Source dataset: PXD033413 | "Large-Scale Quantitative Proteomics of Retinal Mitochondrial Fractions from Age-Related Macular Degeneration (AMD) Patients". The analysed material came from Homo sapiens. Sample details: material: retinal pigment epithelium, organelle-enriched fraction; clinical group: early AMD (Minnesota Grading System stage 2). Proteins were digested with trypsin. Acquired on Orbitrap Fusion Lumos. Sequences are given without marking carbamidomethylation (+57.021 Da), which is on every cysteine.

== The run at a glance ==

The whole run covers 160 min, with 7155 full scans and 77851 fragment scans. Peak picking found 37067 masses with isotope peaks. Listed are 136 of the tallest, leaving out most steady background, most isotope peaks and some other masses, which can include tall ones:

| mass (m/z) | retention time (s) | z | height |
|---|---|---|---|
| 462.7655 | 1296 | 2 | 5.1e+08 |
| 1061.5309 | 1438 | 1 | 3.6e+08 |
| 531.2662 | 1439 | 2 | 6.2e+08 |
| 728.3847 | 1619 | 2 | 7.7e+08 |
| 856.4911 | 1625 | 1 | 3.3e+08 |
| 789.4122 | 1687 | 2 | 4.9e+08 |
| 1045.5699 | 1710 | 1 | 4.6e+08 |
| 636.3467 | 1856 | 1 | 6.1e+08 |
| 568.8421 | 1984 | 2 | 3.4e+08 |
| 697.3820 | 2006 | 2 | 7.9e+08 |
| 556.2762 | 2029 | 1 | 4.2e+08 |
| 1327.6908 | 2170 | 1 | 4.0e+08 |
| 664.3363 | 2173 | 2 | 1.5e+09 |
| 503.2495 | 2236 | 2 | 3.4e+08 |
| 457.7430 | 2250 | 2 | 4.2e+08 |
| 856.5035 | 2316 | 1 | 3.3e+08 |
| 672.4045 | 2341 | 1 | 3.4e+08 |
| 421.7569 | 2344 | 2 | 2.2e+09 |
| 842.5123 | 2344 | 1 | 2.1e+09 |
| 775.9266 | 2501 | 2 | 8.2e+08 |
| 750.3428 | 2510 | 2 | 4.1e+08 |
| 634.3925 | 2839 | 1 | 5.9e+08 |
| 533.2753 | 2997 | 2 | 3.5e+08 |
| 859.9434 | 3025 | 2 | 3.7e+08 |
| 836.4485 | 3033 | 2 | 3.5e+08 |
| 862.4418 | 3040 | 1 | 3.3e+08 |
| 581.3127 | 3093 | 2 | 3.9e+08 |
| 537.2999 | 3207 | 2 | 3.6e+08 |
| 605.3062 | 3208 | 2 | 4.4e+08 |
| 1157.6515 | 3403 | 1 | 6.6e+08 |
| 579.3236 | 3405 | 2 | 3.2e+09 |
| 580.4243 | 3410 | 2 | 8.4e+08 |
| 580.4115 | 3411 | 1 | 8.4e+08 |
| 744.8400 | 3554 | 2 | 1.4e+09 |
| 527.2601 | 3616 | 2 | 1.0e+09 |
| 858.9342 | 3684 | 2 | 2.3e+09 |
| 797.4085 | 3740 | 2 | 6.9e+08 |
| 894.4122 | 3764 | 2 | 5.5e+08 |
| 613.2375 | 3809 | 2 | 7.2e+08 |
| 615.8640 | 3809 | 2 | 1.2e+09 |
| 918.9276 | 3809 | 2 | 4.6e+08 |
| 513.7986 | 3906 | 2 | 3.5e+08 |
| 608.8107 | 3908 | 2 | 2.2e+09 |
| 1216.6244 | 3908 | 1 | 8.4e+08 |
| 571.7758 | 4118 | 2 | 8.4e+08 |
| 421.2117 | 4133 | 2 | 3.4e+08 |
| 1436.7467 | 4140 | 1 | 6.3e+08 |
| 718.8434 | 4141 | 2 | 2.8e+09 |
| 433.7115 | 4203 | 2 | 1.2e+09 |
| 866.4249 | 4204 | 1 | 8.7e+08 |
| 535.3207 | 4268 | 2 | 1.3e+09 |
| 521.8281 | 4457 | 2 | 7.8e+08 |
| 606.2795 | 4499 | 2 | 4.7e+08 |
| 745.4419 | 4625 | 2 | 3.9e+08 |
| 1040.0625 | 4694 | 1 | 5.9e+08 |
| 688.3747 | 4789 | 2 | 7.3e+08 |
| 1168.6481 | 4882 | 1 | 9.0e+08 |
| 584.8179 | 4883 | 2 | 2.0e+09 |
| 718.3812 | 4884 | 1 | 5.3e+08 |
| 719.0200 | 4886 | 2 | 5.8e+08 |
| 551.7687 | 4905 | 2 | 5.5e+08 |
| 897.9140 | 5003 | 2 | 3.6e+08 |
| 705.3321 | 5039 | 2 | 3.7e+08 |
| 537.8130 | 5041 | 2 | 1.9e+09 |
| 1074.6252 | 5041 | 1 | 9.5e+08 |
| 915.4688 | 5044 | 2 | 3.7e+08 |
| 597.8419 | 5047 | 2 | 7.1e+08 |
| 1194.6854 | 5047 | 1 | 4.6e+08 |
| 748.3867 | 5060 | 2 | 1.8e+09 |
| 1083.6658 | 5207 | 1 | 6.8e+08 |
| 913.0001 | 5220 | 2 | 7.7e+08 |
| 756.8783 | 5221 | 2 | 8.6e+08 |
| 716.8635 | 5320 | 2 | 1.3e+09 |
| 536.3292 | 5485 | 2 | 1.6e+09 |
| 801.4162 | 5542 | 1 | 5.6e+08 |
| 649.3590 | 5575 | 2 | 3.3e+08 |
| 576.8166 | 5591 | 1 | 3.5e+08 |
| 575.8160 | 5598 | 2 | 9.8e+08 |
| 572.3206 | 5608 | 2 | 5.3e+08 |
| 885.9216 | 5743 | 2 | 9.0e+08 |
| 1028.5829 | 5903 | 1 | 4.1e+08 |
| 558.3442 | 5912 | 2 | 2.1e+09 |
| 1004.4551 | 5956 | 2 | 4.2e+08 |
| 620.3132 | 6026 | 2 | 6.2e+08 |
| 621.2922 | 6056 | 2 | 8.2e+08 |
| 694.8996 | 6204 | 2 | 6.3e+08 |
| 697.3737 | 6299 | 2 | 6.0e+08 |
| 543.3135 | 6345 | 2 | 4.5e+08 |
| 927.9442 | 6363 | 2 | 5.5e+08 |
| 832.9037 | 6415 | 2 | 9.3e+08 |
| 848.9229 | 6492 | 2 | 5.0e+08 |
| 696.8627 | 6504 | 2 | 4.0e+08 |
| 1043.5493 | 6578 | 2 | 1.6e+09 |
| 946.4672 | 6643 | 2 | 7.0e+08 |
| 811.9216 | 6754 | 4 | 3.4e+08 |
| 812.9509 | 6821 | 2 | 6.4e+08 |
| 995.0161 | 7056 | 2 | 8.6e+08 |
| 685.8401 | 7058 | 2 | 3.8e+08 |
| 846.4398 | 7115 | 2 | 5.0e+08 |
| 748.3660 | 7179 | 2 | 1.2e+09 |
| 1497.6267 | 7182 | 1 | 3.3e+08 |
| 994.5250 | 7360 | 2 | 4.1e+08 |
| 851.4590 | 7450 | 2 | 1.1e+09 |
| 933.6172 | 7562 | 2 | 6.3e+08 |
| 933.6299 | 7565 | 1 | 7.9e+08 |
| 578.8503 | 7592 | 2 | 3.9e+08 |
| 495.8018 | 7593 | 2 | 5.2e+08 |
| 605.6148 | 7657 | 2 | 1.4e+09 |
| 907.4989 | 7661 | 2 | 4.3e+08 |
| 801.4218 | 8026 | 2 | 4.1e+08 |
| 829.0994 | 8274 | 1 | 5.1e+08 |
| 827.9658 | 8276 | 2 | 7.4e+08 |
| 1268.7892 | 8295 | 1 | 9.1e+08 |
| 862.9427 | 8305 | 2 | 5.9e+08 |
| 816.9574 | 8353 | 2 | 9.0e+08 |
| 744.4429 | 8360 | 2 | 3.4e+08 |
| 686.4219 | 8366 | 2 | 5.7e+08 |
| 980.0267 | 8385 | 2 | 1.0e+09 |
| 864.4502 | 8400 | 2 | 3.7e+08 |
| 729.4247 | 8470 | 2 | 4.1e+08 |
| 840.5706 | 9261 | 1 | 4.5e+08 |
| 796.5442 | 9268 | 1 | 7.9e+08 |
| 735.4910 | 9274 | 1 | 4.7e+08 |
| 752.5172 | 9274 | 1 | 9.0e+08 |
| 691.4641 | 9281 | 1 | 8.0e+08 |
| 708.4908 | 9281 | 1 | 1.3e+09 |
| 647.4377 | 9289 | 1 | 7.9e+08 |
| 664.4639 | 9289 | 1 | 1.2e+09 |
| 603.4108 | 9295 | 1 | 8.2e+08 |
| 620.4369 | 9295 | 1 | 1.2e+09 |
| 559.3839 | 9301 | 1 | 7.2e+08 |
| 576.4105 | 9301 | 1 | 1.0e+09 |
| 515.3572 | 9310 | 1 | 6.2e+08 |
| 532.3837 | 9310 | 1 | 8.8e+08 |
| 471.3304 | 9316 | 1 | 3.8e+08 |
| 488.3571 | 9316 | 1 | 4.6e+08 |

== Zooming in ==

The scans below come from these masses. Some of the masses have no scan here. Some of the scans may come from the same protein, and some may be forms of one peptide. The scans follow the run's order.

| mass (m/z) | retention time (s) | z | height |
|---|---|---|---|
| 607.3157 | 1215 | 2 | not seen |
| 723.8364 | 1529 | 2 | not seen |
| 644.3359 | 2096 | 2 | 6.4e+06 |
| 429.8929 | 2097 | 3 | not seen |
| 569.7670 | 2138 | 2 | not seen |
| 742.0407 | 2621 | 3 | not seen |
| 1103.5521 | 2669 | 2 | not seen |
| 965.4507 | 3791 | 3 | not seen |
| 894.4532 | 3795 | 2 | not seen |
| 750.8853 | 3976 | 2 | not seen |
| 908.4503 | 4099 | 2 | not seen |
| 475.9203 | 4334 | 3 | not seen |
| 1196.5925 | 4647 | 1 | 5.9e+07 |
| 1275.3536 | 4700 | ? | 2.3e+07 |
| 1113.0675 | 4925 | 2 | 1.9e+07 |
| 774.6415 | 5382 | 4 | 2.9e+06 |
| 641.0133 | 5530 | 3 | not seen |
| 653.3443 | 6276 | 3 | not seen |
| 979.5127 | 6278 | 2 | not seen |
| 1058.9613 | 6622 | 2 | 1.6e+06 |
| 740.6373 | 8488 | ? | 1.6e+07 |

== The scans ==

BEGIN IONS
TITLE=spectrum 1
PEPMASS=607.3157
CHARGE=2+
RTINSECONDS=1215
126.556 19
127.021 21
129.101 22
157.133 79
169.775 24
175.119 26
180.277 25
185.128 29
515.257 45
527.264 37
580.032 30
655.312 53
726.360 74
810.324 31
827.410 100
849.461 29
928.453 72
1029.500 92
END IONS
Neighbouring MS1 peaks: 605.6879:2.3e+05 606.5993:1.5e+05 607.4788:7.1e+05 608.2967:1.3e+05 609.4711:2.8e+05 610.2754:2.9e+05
Plausible peptides:
1) AITTTAQSHQR: confident
Protein: ATP-dependent 6-phosphofructokinase, liver type (PFKL, P17858) (or a close relative)
Fragment ions: y7 = 827.41, y9 = 1029.50, a2 = 157.13, y6 = 726.36, y8 = 928.45, y9++ = 515.26, y4 = 527.26, b2 = 185.13, y1 = 175.12

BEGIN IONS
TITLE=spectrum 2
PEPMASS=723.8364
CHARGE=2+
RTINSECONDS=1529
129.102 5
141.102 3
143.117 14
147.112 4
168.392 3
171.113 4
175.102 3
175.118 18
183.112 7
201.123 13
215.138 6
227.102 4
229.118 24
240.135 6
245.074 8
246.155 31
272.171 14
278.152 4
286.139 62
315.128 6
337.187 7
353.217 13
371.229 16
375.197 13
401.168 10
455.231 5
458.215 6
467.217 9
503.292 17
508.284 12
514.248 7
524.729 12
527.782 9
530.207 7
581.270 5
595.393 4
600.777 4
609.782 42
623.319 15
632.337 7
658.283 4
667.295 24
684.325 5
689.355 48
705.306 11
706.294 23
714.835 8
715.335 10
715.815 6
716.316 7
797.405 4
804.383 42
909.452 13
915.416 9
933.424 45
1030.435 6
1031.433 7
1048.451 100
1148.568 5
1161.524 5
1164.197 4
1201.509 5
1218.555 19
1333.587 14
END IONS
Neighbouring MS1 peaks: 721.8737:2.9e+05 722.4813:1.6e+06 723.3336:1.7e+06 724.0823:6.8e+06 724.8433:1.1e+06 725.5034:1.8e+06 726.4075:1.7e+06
Plausible peptides:
1) LDGLDEDGEKEAR: confident
Protein: Alpha-2-macroglobulin receptor-associated protein (LRPAP1, P30533)
Fragment ions: y9 = 1048.45, b3 = 286.14, y6 = 689.36, y8 = 933.42, y11++ = 609.78, y7 = 804.38, y2 = 246.16, b2 = 229.12, y12++ = 667.30, y11 = 1218.56, y1 = 175.12, y4 = 503.29, internal GL-CO = 143.12, y12 = 1333.59, a2 = 201.12, y3 = 375.20, y9++ = 524.73, internal DGLD = 401.17, parent-H2O++ 13C = 715.34, y8++ = 467.22, y8-H2O = 915.42, parent-H2O++ = 714.84, internal DE = 245.07, y9-NH3 = 1031.43, y5 = 632.34, b5 = 514.25, y9-H2O = 1030.44, y8-H2O++ = 458.22, y10++ = 581.27, b11 = 1201.51, y11-H2O++ = 600.78, internal GL = 171.11

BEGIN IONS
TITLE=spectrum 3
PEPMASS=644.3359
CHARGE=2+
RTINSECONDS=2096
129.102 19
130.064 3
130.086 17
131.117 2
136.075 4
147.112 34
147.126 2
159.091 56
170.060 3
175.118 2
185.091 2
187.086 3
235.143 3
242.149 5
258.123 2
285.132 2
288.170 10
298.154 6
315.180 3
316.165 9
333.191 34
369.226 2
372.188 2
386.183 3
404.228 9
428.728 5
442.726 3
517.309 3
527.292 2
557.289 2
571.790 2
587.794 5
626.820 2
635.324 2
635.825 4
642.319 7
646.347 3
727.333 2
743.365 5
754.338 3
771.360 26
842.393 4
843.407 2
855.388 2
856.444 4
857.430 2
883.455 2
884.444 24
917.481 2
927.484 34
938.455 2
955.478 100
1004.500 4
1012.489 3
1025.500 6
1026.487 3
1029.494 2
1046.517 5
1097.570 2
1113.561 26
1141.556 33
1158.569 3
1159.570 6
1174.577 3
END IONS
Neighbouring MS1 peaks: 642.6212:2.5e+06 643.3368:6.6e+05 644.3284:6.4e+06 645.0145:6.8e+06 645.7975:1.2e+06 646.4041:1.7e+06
Plausible peptides:
1) IQERDELAWK: confident
Protein: Alpha-2-macroglobulin receptor-associated protein (LRPAP1, P30533)
Fragment ions: b8 = 955.48, imm(W) = 159.09, y1 = 147.11, y2 = 333.19, a8 = 927.48, b9 = 1141.56, a9 = 1113.56, b6 = 771.36, b7 = 884.44, y1-H2O = 129.10, y1-NH3 = 130.09, y3 = 404.23, y2-NH3 = 316.17, b5 = 642.32, y6-H2O = 743.37, y8 = 1046.52, b2 = 242.15, y9++ = 587.79, a7 = 856.44, parent-NH3++ = 635.83, y4 = 517.31, b6++ = 386.18, y9 = 1174.58, b7++ = 442.73, y5 = 646.35, y2-H2O = 315.18, b6-NH3 = 754.34, b4 = 527.29, internal AW = 258.12, parent-H2O++ = 635.32, y6-H2O++ = 372.19, y8-NH3 = 1029.49, y7 = 917.48, b8-NH3 = 938.46

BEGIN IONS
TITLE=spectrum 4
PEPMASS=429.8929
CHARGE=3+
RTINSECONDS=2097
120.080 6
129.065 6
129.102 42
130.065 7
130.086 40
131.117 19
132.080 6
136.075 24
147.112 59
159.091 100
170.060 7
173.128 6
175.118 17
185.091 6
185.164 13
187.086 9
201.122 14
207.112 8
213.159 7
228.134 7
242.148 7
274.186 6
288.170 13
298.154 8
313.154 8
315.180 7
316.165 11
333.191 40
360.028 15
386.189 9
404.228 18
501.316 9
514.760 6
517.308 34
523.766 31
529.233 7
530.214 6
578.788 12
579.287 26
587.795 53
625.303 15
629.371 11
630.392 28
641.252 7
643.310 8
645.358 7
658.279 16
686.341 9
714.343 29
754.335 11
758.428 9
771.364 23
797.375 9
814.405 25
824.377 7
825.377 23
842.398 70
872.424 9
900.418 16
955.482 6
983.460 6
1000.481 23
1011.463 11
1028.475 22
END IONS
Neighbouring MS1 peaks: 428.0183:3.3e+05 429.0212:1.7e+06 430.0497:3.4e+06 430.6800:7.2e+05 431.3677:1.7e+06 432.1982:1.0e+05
The same neutral mass as scan 3, in a different charge state and at about the same time. The peaks in common include scan 3's b6, b6++, b8, y1, y2, y3, y4 and y9++.
Plausible peptides:
1) IQERDELAWK: confident
Protein: Alpha-2-macroglobulin receptor-associated protein (LRPAP1, P30533)
Fragment ions: imm(W) = 159.09, y1 = 147.11, y9++ = 587.80, y1-H2O = 129.10, y2 = 333.19, y1-NH3 = 130.09, y4 = 517.31, y8++ = 523.77, y9-NH3++ = 579.29, b6 = 771.36, y3 = 404.23, y9-H2O++ = 578.79, y2-NH3 = 316.17, b6-NH3 = 754.34, b6++ = 386.19, b5-NH3++ = 313.15, internal QERD = 529.23, y2-H2O = 315.18, b2 = 242.15, y8-H2O++ = 514.76, b8 = 955.48

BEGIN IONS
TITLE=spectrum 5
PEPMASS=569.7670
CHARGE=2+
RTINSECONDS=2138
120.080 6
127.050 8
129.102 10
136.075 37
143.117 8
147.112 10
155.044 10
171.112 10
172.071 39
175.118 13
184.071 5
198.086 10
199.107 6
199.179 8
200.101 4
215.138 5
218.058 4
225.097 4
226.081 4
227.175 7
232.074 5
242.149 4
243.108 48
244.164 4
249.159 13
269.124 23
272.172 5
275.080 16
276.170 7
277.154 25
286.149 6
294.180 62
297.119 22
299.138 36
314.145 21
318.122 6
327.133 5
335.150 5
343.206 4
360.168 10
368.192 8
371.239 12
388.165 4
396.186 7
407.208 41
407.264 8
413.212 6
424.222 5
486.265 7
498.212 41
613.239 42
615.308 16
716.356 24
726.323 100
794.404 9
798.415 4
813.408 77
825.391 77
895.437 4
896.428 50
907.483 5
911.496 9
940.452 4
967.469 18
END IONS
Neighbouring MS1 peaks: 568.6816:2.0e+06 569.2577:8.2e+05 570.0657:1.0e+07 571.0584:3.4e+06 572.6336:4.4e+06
Plausible peptides:
1) GNAAVLDYCR: confident
Protein: ER membrane protein complex subunit 6 (EMC6, Q9BV81)
Fragment ions: y5 = 726.32, y6 = 825.39, y7 = 896.43, b3 = 243.11, y4 = 613.24, y3 = 498.21, b2 = 172.07, imm(Y) = 136.08, b4-NH3 = 297.12, b4 = 314.15, y8 = 967.47, y1 = 175.12, internal AV = 171.11, b2-NH3 = 155.04, internal AV-CO = 143.12, b5-NH3 = 396.19, b5 = 413.21, a4 = 286.15, y2-NH3 = 318.12, y2 = 335.15, b3-NH3 = 226.08, b3-H2O = 225.10, internal AAV = 242.15
Probable co-eluting peptide: YYPTEDVPR (2+), giving y2 = 272.17, b2 = 327.13, y3 = 371.24, y4 = 486.27, y5 = 615.31, y6 = 716.36, y7 = 813.41

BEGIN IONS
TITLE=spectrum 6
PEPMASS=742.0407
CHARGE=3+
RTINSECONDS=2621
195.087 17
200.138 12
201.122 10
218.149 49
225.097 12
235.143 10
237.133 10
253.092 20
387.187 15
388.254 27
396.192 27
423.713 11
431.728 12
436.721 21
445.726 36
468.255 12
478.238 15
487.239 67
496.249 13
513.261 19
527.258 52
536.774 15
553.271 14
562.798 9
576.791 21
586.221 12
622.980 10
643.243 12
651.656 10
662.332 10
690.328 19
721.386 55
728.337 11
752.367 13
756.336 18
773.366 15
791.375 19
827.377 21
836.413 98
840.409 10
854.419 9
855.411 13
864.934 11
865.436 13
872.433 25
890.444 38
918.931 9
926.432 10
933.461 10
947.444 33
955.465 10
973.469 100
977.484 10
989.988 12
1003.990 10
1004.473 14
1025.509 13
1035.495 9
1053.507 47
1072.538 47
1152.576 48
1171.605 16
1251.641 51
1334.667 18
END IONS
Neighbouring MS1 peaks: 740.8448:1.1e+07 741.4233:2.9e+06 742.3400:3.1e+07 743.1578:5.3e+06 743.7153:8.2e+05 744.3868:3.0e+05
Plausible peptides:
1) TGISHGHTVYVVHDGFEGLAK: confident
Protein: ATP-dependent 6-phosphofructokinase, liver type (PFKL, P17858)
Fragment ions: y9 = 973.47, y8 = 836.41, y9++ = 487.24, y7 = 721.39, b10++ = 527.26, b12 = 1251.64, y2 = 218.15, b11 = 1152.58, y10 = 1072.54, b10 = 1053.51, b9 = 890.44, b9++ = 445.73, b18++ = 947.44, y4 = 388.25, b8++ = 396.19, b9-H2O = 872.43, b11++ = 576.79, b9-H2O++ = 436.72, internal HD = 253.09, b7 = 690.33, b8 = 791.38, y12 = 1334.67, internal HG = 195.09, y11 = 1171.61, b5-H2O = 478.24, y10++ = 536.77, b8-H2O++ = 387.19, b8-H2O = 773.37, b6 = 553.27, y16++ 13C = 865.44, a10 = 1025.51, b14++ = 752.37, b5 = 496.25, y2-H2O = 200.14, a5 = 468.26, internal SH = 225.10, y16++ = 864.93, y17++ = 933.46, y9-H2O = 955.47, b19++ = 1003.99, a7 = 662.33, y2-NH3 = 201.12, y18+++ = 651.66, internal VH = 237.13, b17++ = 918.93, b10-H2O = 1035.50, b16++ = 854.42

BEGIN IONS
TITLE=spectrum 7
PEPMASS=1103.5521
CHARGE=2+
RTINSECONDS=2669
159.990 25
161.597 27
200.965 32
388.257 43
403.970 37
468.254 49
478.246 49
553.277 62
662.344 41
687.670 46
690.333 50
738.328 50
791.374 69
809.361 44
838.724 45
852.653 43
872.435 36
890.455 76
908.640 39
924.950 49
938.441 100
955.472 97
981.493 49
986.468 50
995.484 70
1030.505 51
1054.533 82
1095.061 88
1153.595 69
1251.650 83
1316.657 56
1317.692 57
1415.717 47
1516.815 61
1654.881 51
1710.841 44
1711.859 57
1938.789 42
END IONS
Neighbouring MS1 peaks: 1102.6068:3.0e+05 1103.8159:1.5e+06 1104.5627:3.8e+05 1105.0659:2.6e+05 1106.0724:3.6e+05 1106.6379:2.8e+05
Compared with scan 6, this peptide measures about 18.01 Da lighter. Recurring here: scan 6's b6, b7, b8, b9, b12 and y4. Moved by the same mass, divided by the ion's charge: scan 6's b18++ to 938.44, y9 to 955.47, y10 to 1054.53, y11 to 1153.60, y12 to 1316.66.
Plausible peptides:
1) TGISHGHTVYVVHD(-18.01)GFEGLAK: likely
2) TGISHGHTVYVVHDGFE(-18.01)GLAK: unlikely
Localization is not certain.
Protein: ATP-dependent 6-phosphofructokinase, liver type (PFKL, P17858)
Fragment ions (best match): b18++ = 938.44, y9 = 955.47, parent-NH3++ = 1095.06, b12 = 1251.65, y10 = 1054.53, b9 = 890.46, b8 = 791.37, y11 = 1153.60, b6 = 553.28, y16 13C = 1711.86, y12 = 1316.66, b20++ = 1030.51, b7 = 690.33, b5-H2O = 478.25, y13 = 1415.72, y16 = 1710.84, y4 = 388.26, b9-H2O = 872.44

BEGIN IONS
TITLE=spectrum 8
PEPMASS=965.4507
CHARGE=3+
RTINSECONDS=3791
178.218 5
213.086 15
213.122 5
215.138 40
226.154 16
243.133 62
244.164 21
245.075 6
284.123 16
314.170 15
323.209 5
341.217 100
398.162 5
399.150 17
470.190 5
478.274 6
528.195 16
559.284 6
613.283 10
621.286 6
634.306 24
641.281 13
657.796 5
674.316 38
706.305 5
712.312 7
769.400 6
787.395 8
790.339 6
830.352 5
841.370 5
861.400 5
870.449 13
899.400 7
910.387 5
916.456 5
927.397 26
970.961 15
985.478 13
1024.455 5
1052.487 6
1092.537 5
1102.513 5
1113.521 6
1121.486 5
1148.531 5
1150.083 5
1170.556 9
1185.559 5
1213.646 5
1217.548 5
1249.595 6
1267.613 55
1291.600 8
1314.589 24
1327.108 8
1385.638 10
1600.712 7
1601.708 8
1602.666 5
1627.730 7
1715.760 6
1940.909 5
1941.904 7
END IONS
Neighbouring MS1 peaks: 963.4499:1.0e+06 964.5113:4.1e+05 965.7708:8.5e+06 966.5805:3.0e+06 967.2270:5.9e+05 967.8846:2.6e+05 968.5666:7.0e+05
Plausible peptides:
1) LEAPDADELPKGEFDPGQDTYQHPPK: confident
Protein: Aconitate hydratase, mitochondrial (ACO2, Q99798)
Fragment ions: y3 = 341.22, b2 = 243.13, y11 = 1267.61, a2 = 215.14, b13-H2O++ = 674.32, y11++ = 634.31, y2 = 244.16, internal PDAD = 399.15, internal APD = 284.12, internal PDADE = 528.20, y2-H2O = 226.15, internal PD = 213.09, b3 = 314.17, y17++ = 970.96, y8 = 985.48, y7 = 870.45, y10 = 1170.56, b7 = 712.31, y17 13C = 1941.90, b15 = 1627.73, internal DE = 245.08, y15 = 1715.76, y11-H2O = 1249.60, internal PKGEF = 559.28, y4 = 478.27, y6 = 769.40, y9 = 1113.52, y3-H2O = 323.21, b8 = 841.37, y17 = 1940.91

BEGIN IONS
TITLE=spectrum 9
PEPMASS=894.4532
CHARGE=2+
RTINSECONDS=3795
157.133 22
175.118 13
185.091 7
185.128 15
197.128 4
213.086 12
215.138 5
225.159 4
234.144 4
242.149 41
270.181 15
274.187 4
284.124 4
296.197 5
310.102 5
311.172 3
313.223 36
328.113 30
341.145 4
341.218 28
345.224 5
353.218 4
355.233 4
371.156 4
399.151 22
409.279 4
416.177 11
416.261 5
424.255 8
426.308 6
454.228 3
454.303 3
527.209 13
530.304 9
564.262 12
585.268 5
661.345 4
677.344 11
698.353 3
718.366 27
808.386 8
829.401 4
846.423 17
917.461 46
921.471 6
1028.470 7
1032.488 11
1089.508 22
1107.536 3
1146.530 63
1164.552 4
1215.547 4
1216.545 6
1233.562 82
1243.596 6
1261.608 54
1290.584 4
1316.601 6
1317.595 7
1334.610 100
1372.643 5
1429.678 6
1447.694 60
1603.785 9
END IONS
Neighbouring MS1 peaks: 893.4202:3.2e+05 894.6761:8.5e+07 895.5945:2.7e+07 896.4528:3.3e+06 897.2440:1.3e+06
Plausible peptides:
1) AIGVLTSGGDAQGMNAAVR: confident
Protein: ATP-dependent 6-phosphofructokinase, liver type (PFKL, P17858) (or a close relative)
Fragment ions: y14 = 1334.61, y13 = 1233.56, y12 = 1146.53, y15 = 1447.69, y9 = 917.46, b3 = 242.15, a4 = 313.22, b4 = 341.22, y7 = 718.37, a2 = 157.13, y11 = 1089.51, y8 = 846.42, b2 = 185.13, internal IGV = 270.18, y1 = 175.12, y10 = 1032.49, y5 = 530.30, y17 = 1603.79, y14-NH3 = 1317.60, y15-H2O = 1429.68, y13-NH3 = 1216.55, y14-H2O = 1316.60, a5 = 426.31, internal LT = 215.14, y4 = 416.26, y3 = 345.22, b15 = 1372.64, y8-NH3 = 829.40, y13-H2O = 1215.55, y6 = 661.35, y2 = 274.19, internal LT-H2O = 197.13, b5 = 454.30

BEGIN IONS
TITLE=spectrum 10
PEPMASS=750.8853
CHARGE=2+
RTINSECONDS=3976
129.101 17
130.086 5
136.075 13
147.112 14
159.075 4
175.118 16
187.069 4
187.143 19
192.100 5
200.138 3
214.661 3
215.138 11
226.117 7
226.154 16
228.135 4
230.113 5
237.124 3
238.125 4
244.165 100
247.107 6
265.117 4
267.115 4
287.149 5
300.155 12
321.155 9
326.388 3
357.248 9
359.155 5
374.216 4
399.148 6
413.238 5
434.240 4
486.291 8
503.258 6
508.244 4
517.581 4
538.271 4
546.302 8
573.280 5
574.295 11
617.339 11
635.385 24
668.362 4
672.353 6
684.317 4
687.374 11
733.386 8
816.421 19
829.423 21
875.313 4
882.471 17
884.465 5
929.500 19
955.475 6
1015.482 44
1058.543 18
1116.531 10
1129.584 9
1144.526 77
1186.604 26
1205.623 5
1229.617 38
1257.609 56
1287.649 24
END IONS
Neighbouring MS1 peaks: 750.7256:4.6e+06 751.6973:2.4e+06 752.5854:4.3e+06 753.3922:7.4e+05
Plausible peptides:
1) FRLEAPDADELPK: confident
Protein: Aconitate hydratase, mitochondrial (ACO2, Q99798)
Fragment ions: y2 = 244.17, b10 = 1144.53, b11 = 1257.61, b9 = 1015.48, a11 = 1229.62, b7 = 829.42, y1-H2O = 129.10, y2-H2O = 226.15, y1 = 147.11, b5 = 617.34, a10 = 1116.53, y3 = 357.25, y4 = 486.29, b4 = 546.30, y6 = 672.35, internal PDAD = 399.15, y9 = 955.48, b2-NH3 = 287.15, y1-NH3 = 130.09, internal DA-CO = 159.08, b9++ = 508.24, internal DA = 187.07

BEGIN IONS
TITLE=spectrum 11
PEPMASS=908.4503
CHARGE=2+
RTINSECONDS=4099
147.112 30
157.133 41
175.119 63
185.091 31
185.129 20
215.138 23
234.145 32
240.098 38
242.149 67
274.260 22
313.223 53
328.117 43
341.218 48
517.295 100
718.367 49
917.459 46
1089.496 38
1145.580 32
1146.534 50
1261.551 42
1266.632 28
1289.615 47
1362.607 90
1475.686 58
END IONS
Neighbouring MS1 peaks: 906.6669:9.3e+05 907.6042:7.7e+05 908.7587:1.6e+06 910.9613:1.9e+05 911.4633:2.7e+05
Compared with scan 9, the neutral mass is about 27.99 Da heavier. Shared peaks include that scan's b2, b3, b4, y1, y7, y9, y11 and y12. Moved by the same mass: that scan's y13 to 1261.55, y14 to 1362.61, y15 to 1475.69.
Plausible peptides:
1) AIGVLTS(+27.99)GGDAQGMNAAVR: probable
Protein: ATP-dependent 6-phosphofructokinase, liver type (PFKL, P17858) (or a close relative)
Fragment ions: y14 = 1362.61, b3 = 242.15, y1 = 175.12, y15 = 1475.69, a4 = 313.22, y12 = 1146.53, y7 = 718.37, b4 = 341.22, y9 = 917.46, y13 = 1261.55, a2 = 157.13, y11 = 1089.50, internal LT = 215.14, b2 = 185.13

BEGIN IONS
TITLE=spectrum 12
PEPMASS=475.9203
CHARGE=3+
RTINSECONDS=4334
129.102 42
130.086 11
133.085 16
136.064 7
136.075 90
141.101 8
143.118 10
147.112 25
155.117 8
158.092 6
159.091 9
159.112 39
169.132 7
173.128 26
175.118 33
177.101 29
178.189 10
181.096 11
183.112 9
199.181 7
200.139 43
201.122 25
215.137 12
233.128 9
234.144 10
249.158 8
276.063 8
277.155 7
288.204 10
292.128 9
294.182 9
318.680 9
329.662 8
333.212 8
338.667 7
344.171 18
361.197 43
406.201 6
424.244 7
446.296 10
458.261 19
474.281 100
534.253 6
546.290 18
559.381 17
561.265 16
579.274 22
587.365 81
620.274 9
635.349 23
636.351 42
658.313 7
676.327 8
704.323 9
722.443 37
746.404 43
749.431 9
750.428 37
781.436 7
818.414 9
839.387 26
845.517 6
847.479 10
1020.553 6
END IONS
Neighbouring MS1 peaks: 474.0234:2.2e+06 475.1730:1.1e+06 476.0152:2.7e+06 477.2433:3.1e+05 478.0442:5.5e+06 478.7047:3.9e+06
Plausible peptides:
1) AKYDTPYIIWR: confident
Protein: GRAM domain-containing protein 4 (GRAMD4, Q6IC98)
Fragment ions: y3 = 474.28, imm(Y) = 136.08, y4 = 587.37, b2 = 200.14, y2 = 361.20, y5 = 750.43, y1 = 175.12, b7 = 839.39, b5 = 579.27, y2-NH3 = 344.17, b5-H2O = 561.27, y6 = 847.48, imm(W) = 159.09, b2-NH3 = 183.11, b6 = 676.33, b6-H2O++ = 329.66, internal YI-CO = 249.16, b6-H2O = 658.31, y6++ = 424.24, b6++ = 338.67, internal YI = 277.16, y1-NH3 = 158.09
Probable co-eluting peptide: NLYIISVK (2+), giving y1 = 147.11, y3 = 333.21, y4 = 446.30, y5 = 559.38, y6 = 722.44

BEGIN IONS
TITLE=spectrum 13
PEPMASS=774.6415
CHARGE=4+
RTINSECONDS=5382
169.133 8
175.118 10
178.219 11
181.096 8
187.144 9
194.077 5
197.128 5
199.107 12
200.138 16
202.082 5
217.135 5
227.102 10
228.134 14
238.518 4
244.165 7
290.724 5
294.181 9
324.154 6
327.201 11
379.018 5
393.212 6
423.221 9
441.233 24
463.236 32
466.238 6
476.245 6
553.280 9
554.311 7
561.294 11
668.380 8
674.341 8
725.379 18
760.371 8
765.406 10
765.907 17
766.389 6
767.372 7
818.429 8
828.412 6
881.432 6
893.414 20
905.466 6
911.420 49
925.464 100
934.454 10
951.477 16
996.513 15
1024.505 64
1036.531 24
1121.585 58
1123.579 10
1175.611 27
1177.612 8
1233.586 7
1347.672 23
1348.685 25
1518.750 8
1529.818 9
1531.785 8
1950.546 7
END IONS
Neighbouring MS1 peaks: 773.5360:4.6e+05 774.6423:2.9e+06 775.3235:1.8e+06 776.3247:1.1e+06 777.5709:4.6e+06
Plausible peptides:
1) HSLQSVDSGIPTLEIGNPEPVPCSAVHVR: confident
Protein: TBC1 domain family member 14 (TBC1D14, Q9P2M4)
Fragment ions: y8 = 925.46, b10 = 1024.51, y10 = 1121.59, b9 = 911.42, y8++ = 463.24, y12 13C = 1348.69, internal PTLE = 441.23, b20++ = 1036.53, y12 = 1347.67, b9-H2O = 893.41, a10 = 996.51, internal PT = 199.11, b11++ = 561.29, y1 = 175.12, internal PE = 227.10, internal PEPV = 423.22, internal PVP = 294.18, b5 = 553.28, internal PV-CO = 169.13, y12++ = 674.34, internal PT-H2O = 181.10, y6 = 668.38, y14 = 1518.75, y11-NH3 = 1233.59, b7 = 767.37, y7 = 828.41, b4 = 466.24, internal PEP = 324.15, internal PV = 197.13

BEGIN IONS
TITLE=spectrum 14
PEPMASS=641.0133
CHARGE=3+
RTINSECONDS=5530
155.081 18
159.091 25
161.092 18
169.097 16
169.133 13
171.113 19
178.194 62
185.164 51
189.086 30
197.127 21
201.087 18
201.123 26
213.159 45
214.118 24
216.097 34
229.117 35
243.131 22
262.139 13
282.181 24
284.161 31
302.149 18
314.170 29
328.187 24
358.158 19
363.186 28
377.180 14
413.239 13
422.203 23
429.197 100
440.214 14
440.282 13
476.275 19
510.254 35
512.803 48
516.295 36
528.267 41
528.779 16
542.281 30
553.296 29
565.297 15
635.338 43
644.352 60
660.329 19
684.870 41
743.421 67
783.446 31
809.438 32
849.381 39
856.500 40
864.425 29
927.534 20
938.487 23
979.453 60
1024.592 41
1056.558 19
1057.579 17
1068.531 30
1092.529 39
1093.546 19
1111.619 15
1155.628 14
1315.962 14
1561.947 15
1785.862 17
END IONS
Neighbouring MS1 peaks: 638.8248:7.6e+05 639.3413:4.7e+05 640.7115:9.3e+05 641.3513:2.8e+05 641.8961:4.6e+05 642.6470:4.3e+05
Plausible peptides:
1) (-17.03)-QLTNLVNVCLGSHINKK: probable
Protein: Syndetin (VPS50, Q96JG6)
Fragment ions: y11++ = 635.34, y12++ = 684.87, y7 = 783.45, b5 = 553.30, b4-H2O = 422.20, a2 = 197.13, y9 = 1056.56, y9++ = 528.78, b4 = 440.21, y10 = 1155.63

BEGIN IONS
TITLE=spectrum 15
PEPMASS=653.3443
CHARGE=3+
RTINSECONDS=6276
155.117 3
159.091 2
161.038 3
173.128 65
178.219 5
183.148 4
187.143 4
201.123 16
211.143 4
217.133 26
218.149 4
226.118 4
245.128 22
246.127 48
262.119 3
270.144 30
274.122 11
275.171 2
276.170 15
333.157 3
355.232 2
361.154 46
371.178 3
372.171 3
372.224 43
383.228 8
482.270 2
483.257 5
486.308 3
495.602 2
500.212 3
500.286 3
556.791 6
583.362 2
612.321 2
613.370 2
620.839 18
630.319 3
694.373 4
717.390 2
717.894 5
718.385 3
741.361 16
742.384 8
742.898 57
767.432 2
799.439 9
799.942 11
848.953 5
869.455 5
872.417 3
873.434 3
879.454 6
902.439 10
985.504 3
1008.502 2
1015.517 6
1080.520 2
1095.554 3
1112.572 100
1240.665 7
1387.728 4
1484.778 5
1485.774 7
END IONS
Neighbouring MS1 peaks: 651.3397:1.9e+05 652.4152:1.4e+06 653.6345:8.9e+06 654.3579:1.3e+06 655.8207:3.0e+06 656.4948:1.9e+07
Plausible peptides:
1) SLCIPFKPLCELQPGAK: confident
Protein: Bifunctional glutamate/proline--tRNA ligase (EPRS1, P07814)
Fragment ions: y10 = 1112.57, a2 = 173.13, y13++ = 742.90, internal LC-CO = 246.13, b3 = 361.15, y4 = 372.22, internal PF-CO = 217.13, internal PF = 245.13, y11++ = 620.84, internal PLCELQ = 741.36, b2 = 201.12, internal FK = 276.17, internal LC = 274.12, y14++ 13C = 799.94, y8 = 902.44, y14++ = 799.44, y11 = 1240.67, y13 13C = 1485.77, y9 = 1015.52, y15++ = 879.45, y10++ = 556.79, y5-NH3 = 483.26, y13 = 1484.78, y2 = 218.15, internal QP = 226.12, y12 = 1387.73, internal IP = 211.14, internal IP-CO = 183.15, y12++ = 694.37, a3 = 333.16, y5 = 500.29, internal PLCE = 500.21, internal IPFK = 486.31, y10-NH3 = 1095.55, y6 = 613.37, y11-NH3++ = 612.32, internal PFKPL = 583.36, y3 = 275.17

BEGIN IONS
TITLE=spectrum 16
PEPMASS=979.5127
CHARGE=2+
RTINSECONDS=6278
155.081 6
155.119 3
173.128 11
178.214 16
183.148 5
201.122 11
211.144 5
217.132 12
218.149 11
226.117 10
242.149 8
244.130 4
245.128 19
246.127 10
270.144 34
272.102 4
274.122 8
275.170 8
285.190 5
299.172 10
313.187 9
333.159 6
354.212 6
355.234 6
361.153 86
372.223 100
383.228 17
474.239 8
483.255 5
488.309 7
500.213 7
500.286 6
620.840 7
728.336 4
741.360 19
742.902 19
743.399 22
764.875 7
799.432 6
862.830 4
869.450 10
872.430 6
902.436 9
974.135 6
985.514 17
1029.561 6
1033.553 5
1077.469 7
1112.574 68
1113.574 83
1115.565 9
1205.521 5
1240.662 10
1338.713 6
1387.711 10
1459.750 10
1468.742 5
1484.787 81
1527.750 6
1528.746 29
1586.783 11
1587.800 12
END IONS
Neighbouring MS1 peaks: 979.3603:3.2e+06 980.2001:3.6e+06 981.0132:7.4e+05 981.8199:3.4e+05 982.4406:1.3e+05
Same neutral mass as scan 15, in a different charge state and at about the same time. The peaks in common include scan 15's y5, y8, y10, y11, y11++, y13, y13++ and y14++.
Plausible peptides:
1) SLCIPFKPLCELQPGAK: confident
Protein: Bifunctional glutamate/proline--tRNA ligase (EPRS1, P07814)
Fragment ions: y4 = 372.22, b3 = 361.15, y10 13C = 1113.57, y13 = 1484.79, y10 = 1112.57, y13++ 13C = 743.40, internal PLCELQ = 741.36, y13++ = 742.90, internal PF = 245.13, internal PF-CO = 217.13, b2 = 201.12, a2 = 173.13, b13 = 1586.78, y2 = 218.15, internal LC-CO = 246.13, internal QP = 226.12, y11 = 1240.66, y8 = 902.44, b4 = 474.24, y3 = 275.17, internal LC = 274.12, internal LQ = 242.15, internal PLCE = 500.21, y11++ = 620.84, internal PG = 155.08, y4-H2O = 354.21, y5 = 500.29, a3 = 333.16, y14++ = 799.43, y5-NH3 = 483.26, internal IP = 211.14, internal IP-CO = 183.15

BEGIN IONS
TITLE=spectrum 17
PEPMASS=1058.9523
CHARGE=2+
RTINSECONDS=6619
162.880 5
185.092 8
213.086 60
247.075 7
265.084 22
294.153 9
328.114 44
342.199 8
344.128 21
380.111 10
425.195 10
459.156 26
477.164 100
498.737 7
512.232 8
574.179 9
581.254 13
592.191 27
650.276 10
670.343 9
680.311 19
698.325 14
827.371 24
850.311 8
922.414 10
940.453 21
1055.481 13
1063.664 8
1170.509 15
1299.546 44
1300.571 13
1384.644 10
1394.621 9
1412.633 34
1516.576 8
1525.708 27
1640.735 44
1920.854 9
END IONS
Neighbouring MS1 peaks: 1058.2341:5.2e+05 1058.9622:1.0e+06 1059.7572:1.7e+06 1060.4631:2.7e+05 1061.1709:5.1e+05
Plausible peptides:
1) VGHMSSVELDDELLDPDMD: confident
Protein: H(+)/Cl(-) exchange transporter 7 (CLCN7, P51798)
Fragment ions: y4 = 477.16, internal DP = 213.09, internal DPD = 328.11, b12 = 1299.55, b15 = 1640.74, b13 = 1412.63, b14 = 1525.71, y5 = 592.19, y4-H2O = 459.16, b8 = 827.37, y2 = 265.08, b9 = 940.45, internal PDM = 344.13, b7-H2O = 680.31, b11 = 1170.51, b7 = 698.33, b6-H2O = 581.25, b10 = 1055.48, b4 = 425.20, a13 = 1384.64, y3 = 380.11, b12++ = 650.28, b13-H2O = 1394.62, y5-H2O = 574.18, b3 = 294.15, internal VEL = 342.20, b5 = 512.23, internal DP-CO = 185.09, y2-H2O = 247.08

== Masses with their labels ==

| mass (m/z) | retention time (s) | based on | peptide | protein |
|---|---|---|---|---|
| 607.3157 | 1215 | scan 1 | AITTTAQSHQR | PFKL (or a close relative) |
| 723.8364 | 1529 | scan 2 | LDGLDEDGEKEAR | LRPAP1 |
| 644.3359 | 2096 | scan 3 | IQERDELAWK | LRPAP1 |
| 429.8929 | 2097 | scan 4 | IQERDELAWK | LRPAP1 |
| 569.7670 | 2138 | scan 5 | GNAAVLDYCR | EMC6 |
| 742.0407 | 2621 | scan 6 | TGISHGHTVYVVHDGFEGLAK | PFKL |
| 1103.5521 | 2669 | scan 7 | TGISHGHTVYVVHD(-18.01)GFEGLAK (site uncertain) | PFKL |
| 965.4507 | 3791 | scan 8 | LEAPDADELPKGEFDPGQDTYQHPPK | ACO2 |
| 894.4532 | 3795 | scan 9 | AIGVLTSGGDAQGMNAAVR | PFKL (or a close relative) |
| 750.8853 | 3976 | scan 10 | FRLEAPDADELPK | ACO2 |
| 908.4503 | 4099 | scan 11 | AIGVLTS(+27.99)GGDAQGMNAAVR | PFKL (or a close relative) |
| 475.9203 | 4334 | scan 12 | AKYDTPYIIWR | GRAMD4 |
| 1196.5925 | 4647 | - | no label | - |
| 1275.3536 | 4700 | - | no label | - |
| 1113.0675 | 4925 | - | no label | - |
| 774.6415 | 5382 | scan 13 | HSLQSVDSGIPTLEIGNPEPVPCSAVHVR | TBC1D14 |
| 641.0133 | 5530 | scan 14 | (-17.03)-QLTNLVNVCLGSHINKK | VPS50 |
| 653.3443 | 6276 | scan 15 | SLCIPFKPLCELQPGAK | EPRS1 |
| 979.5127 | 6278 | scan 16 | SLCIPFKPLCELQPGAK | EPRS1 |
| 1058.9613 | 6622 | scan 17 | VGHMSSVELDDELLDPDMD | CLCN7 |
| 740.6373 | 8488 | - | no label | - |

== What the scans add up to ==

- Scans 1, 6, 7, 9 and 11: 3 peptides of ATP-dependent 6-phosphofructokinase, liver type (PFKL, P17858). These scans cover residues 17-35, 191-201 and 424-444 of its 780 residues. 2 of the peptides could also come from a close relative.
- Scans 2, 3 and 4: 2 peptides of Alpha-2-macroglobulin receptor-associated protein (LRPAP1, P30533). These scans cover residues 85-94 and 98-110 of its 357 residues.
- Scans 8 and 10: 2 peptides of Aconitate hydratase, mitochondrial (ACO2, Q99798). These scans cover residues 522-549 of its 780 residues.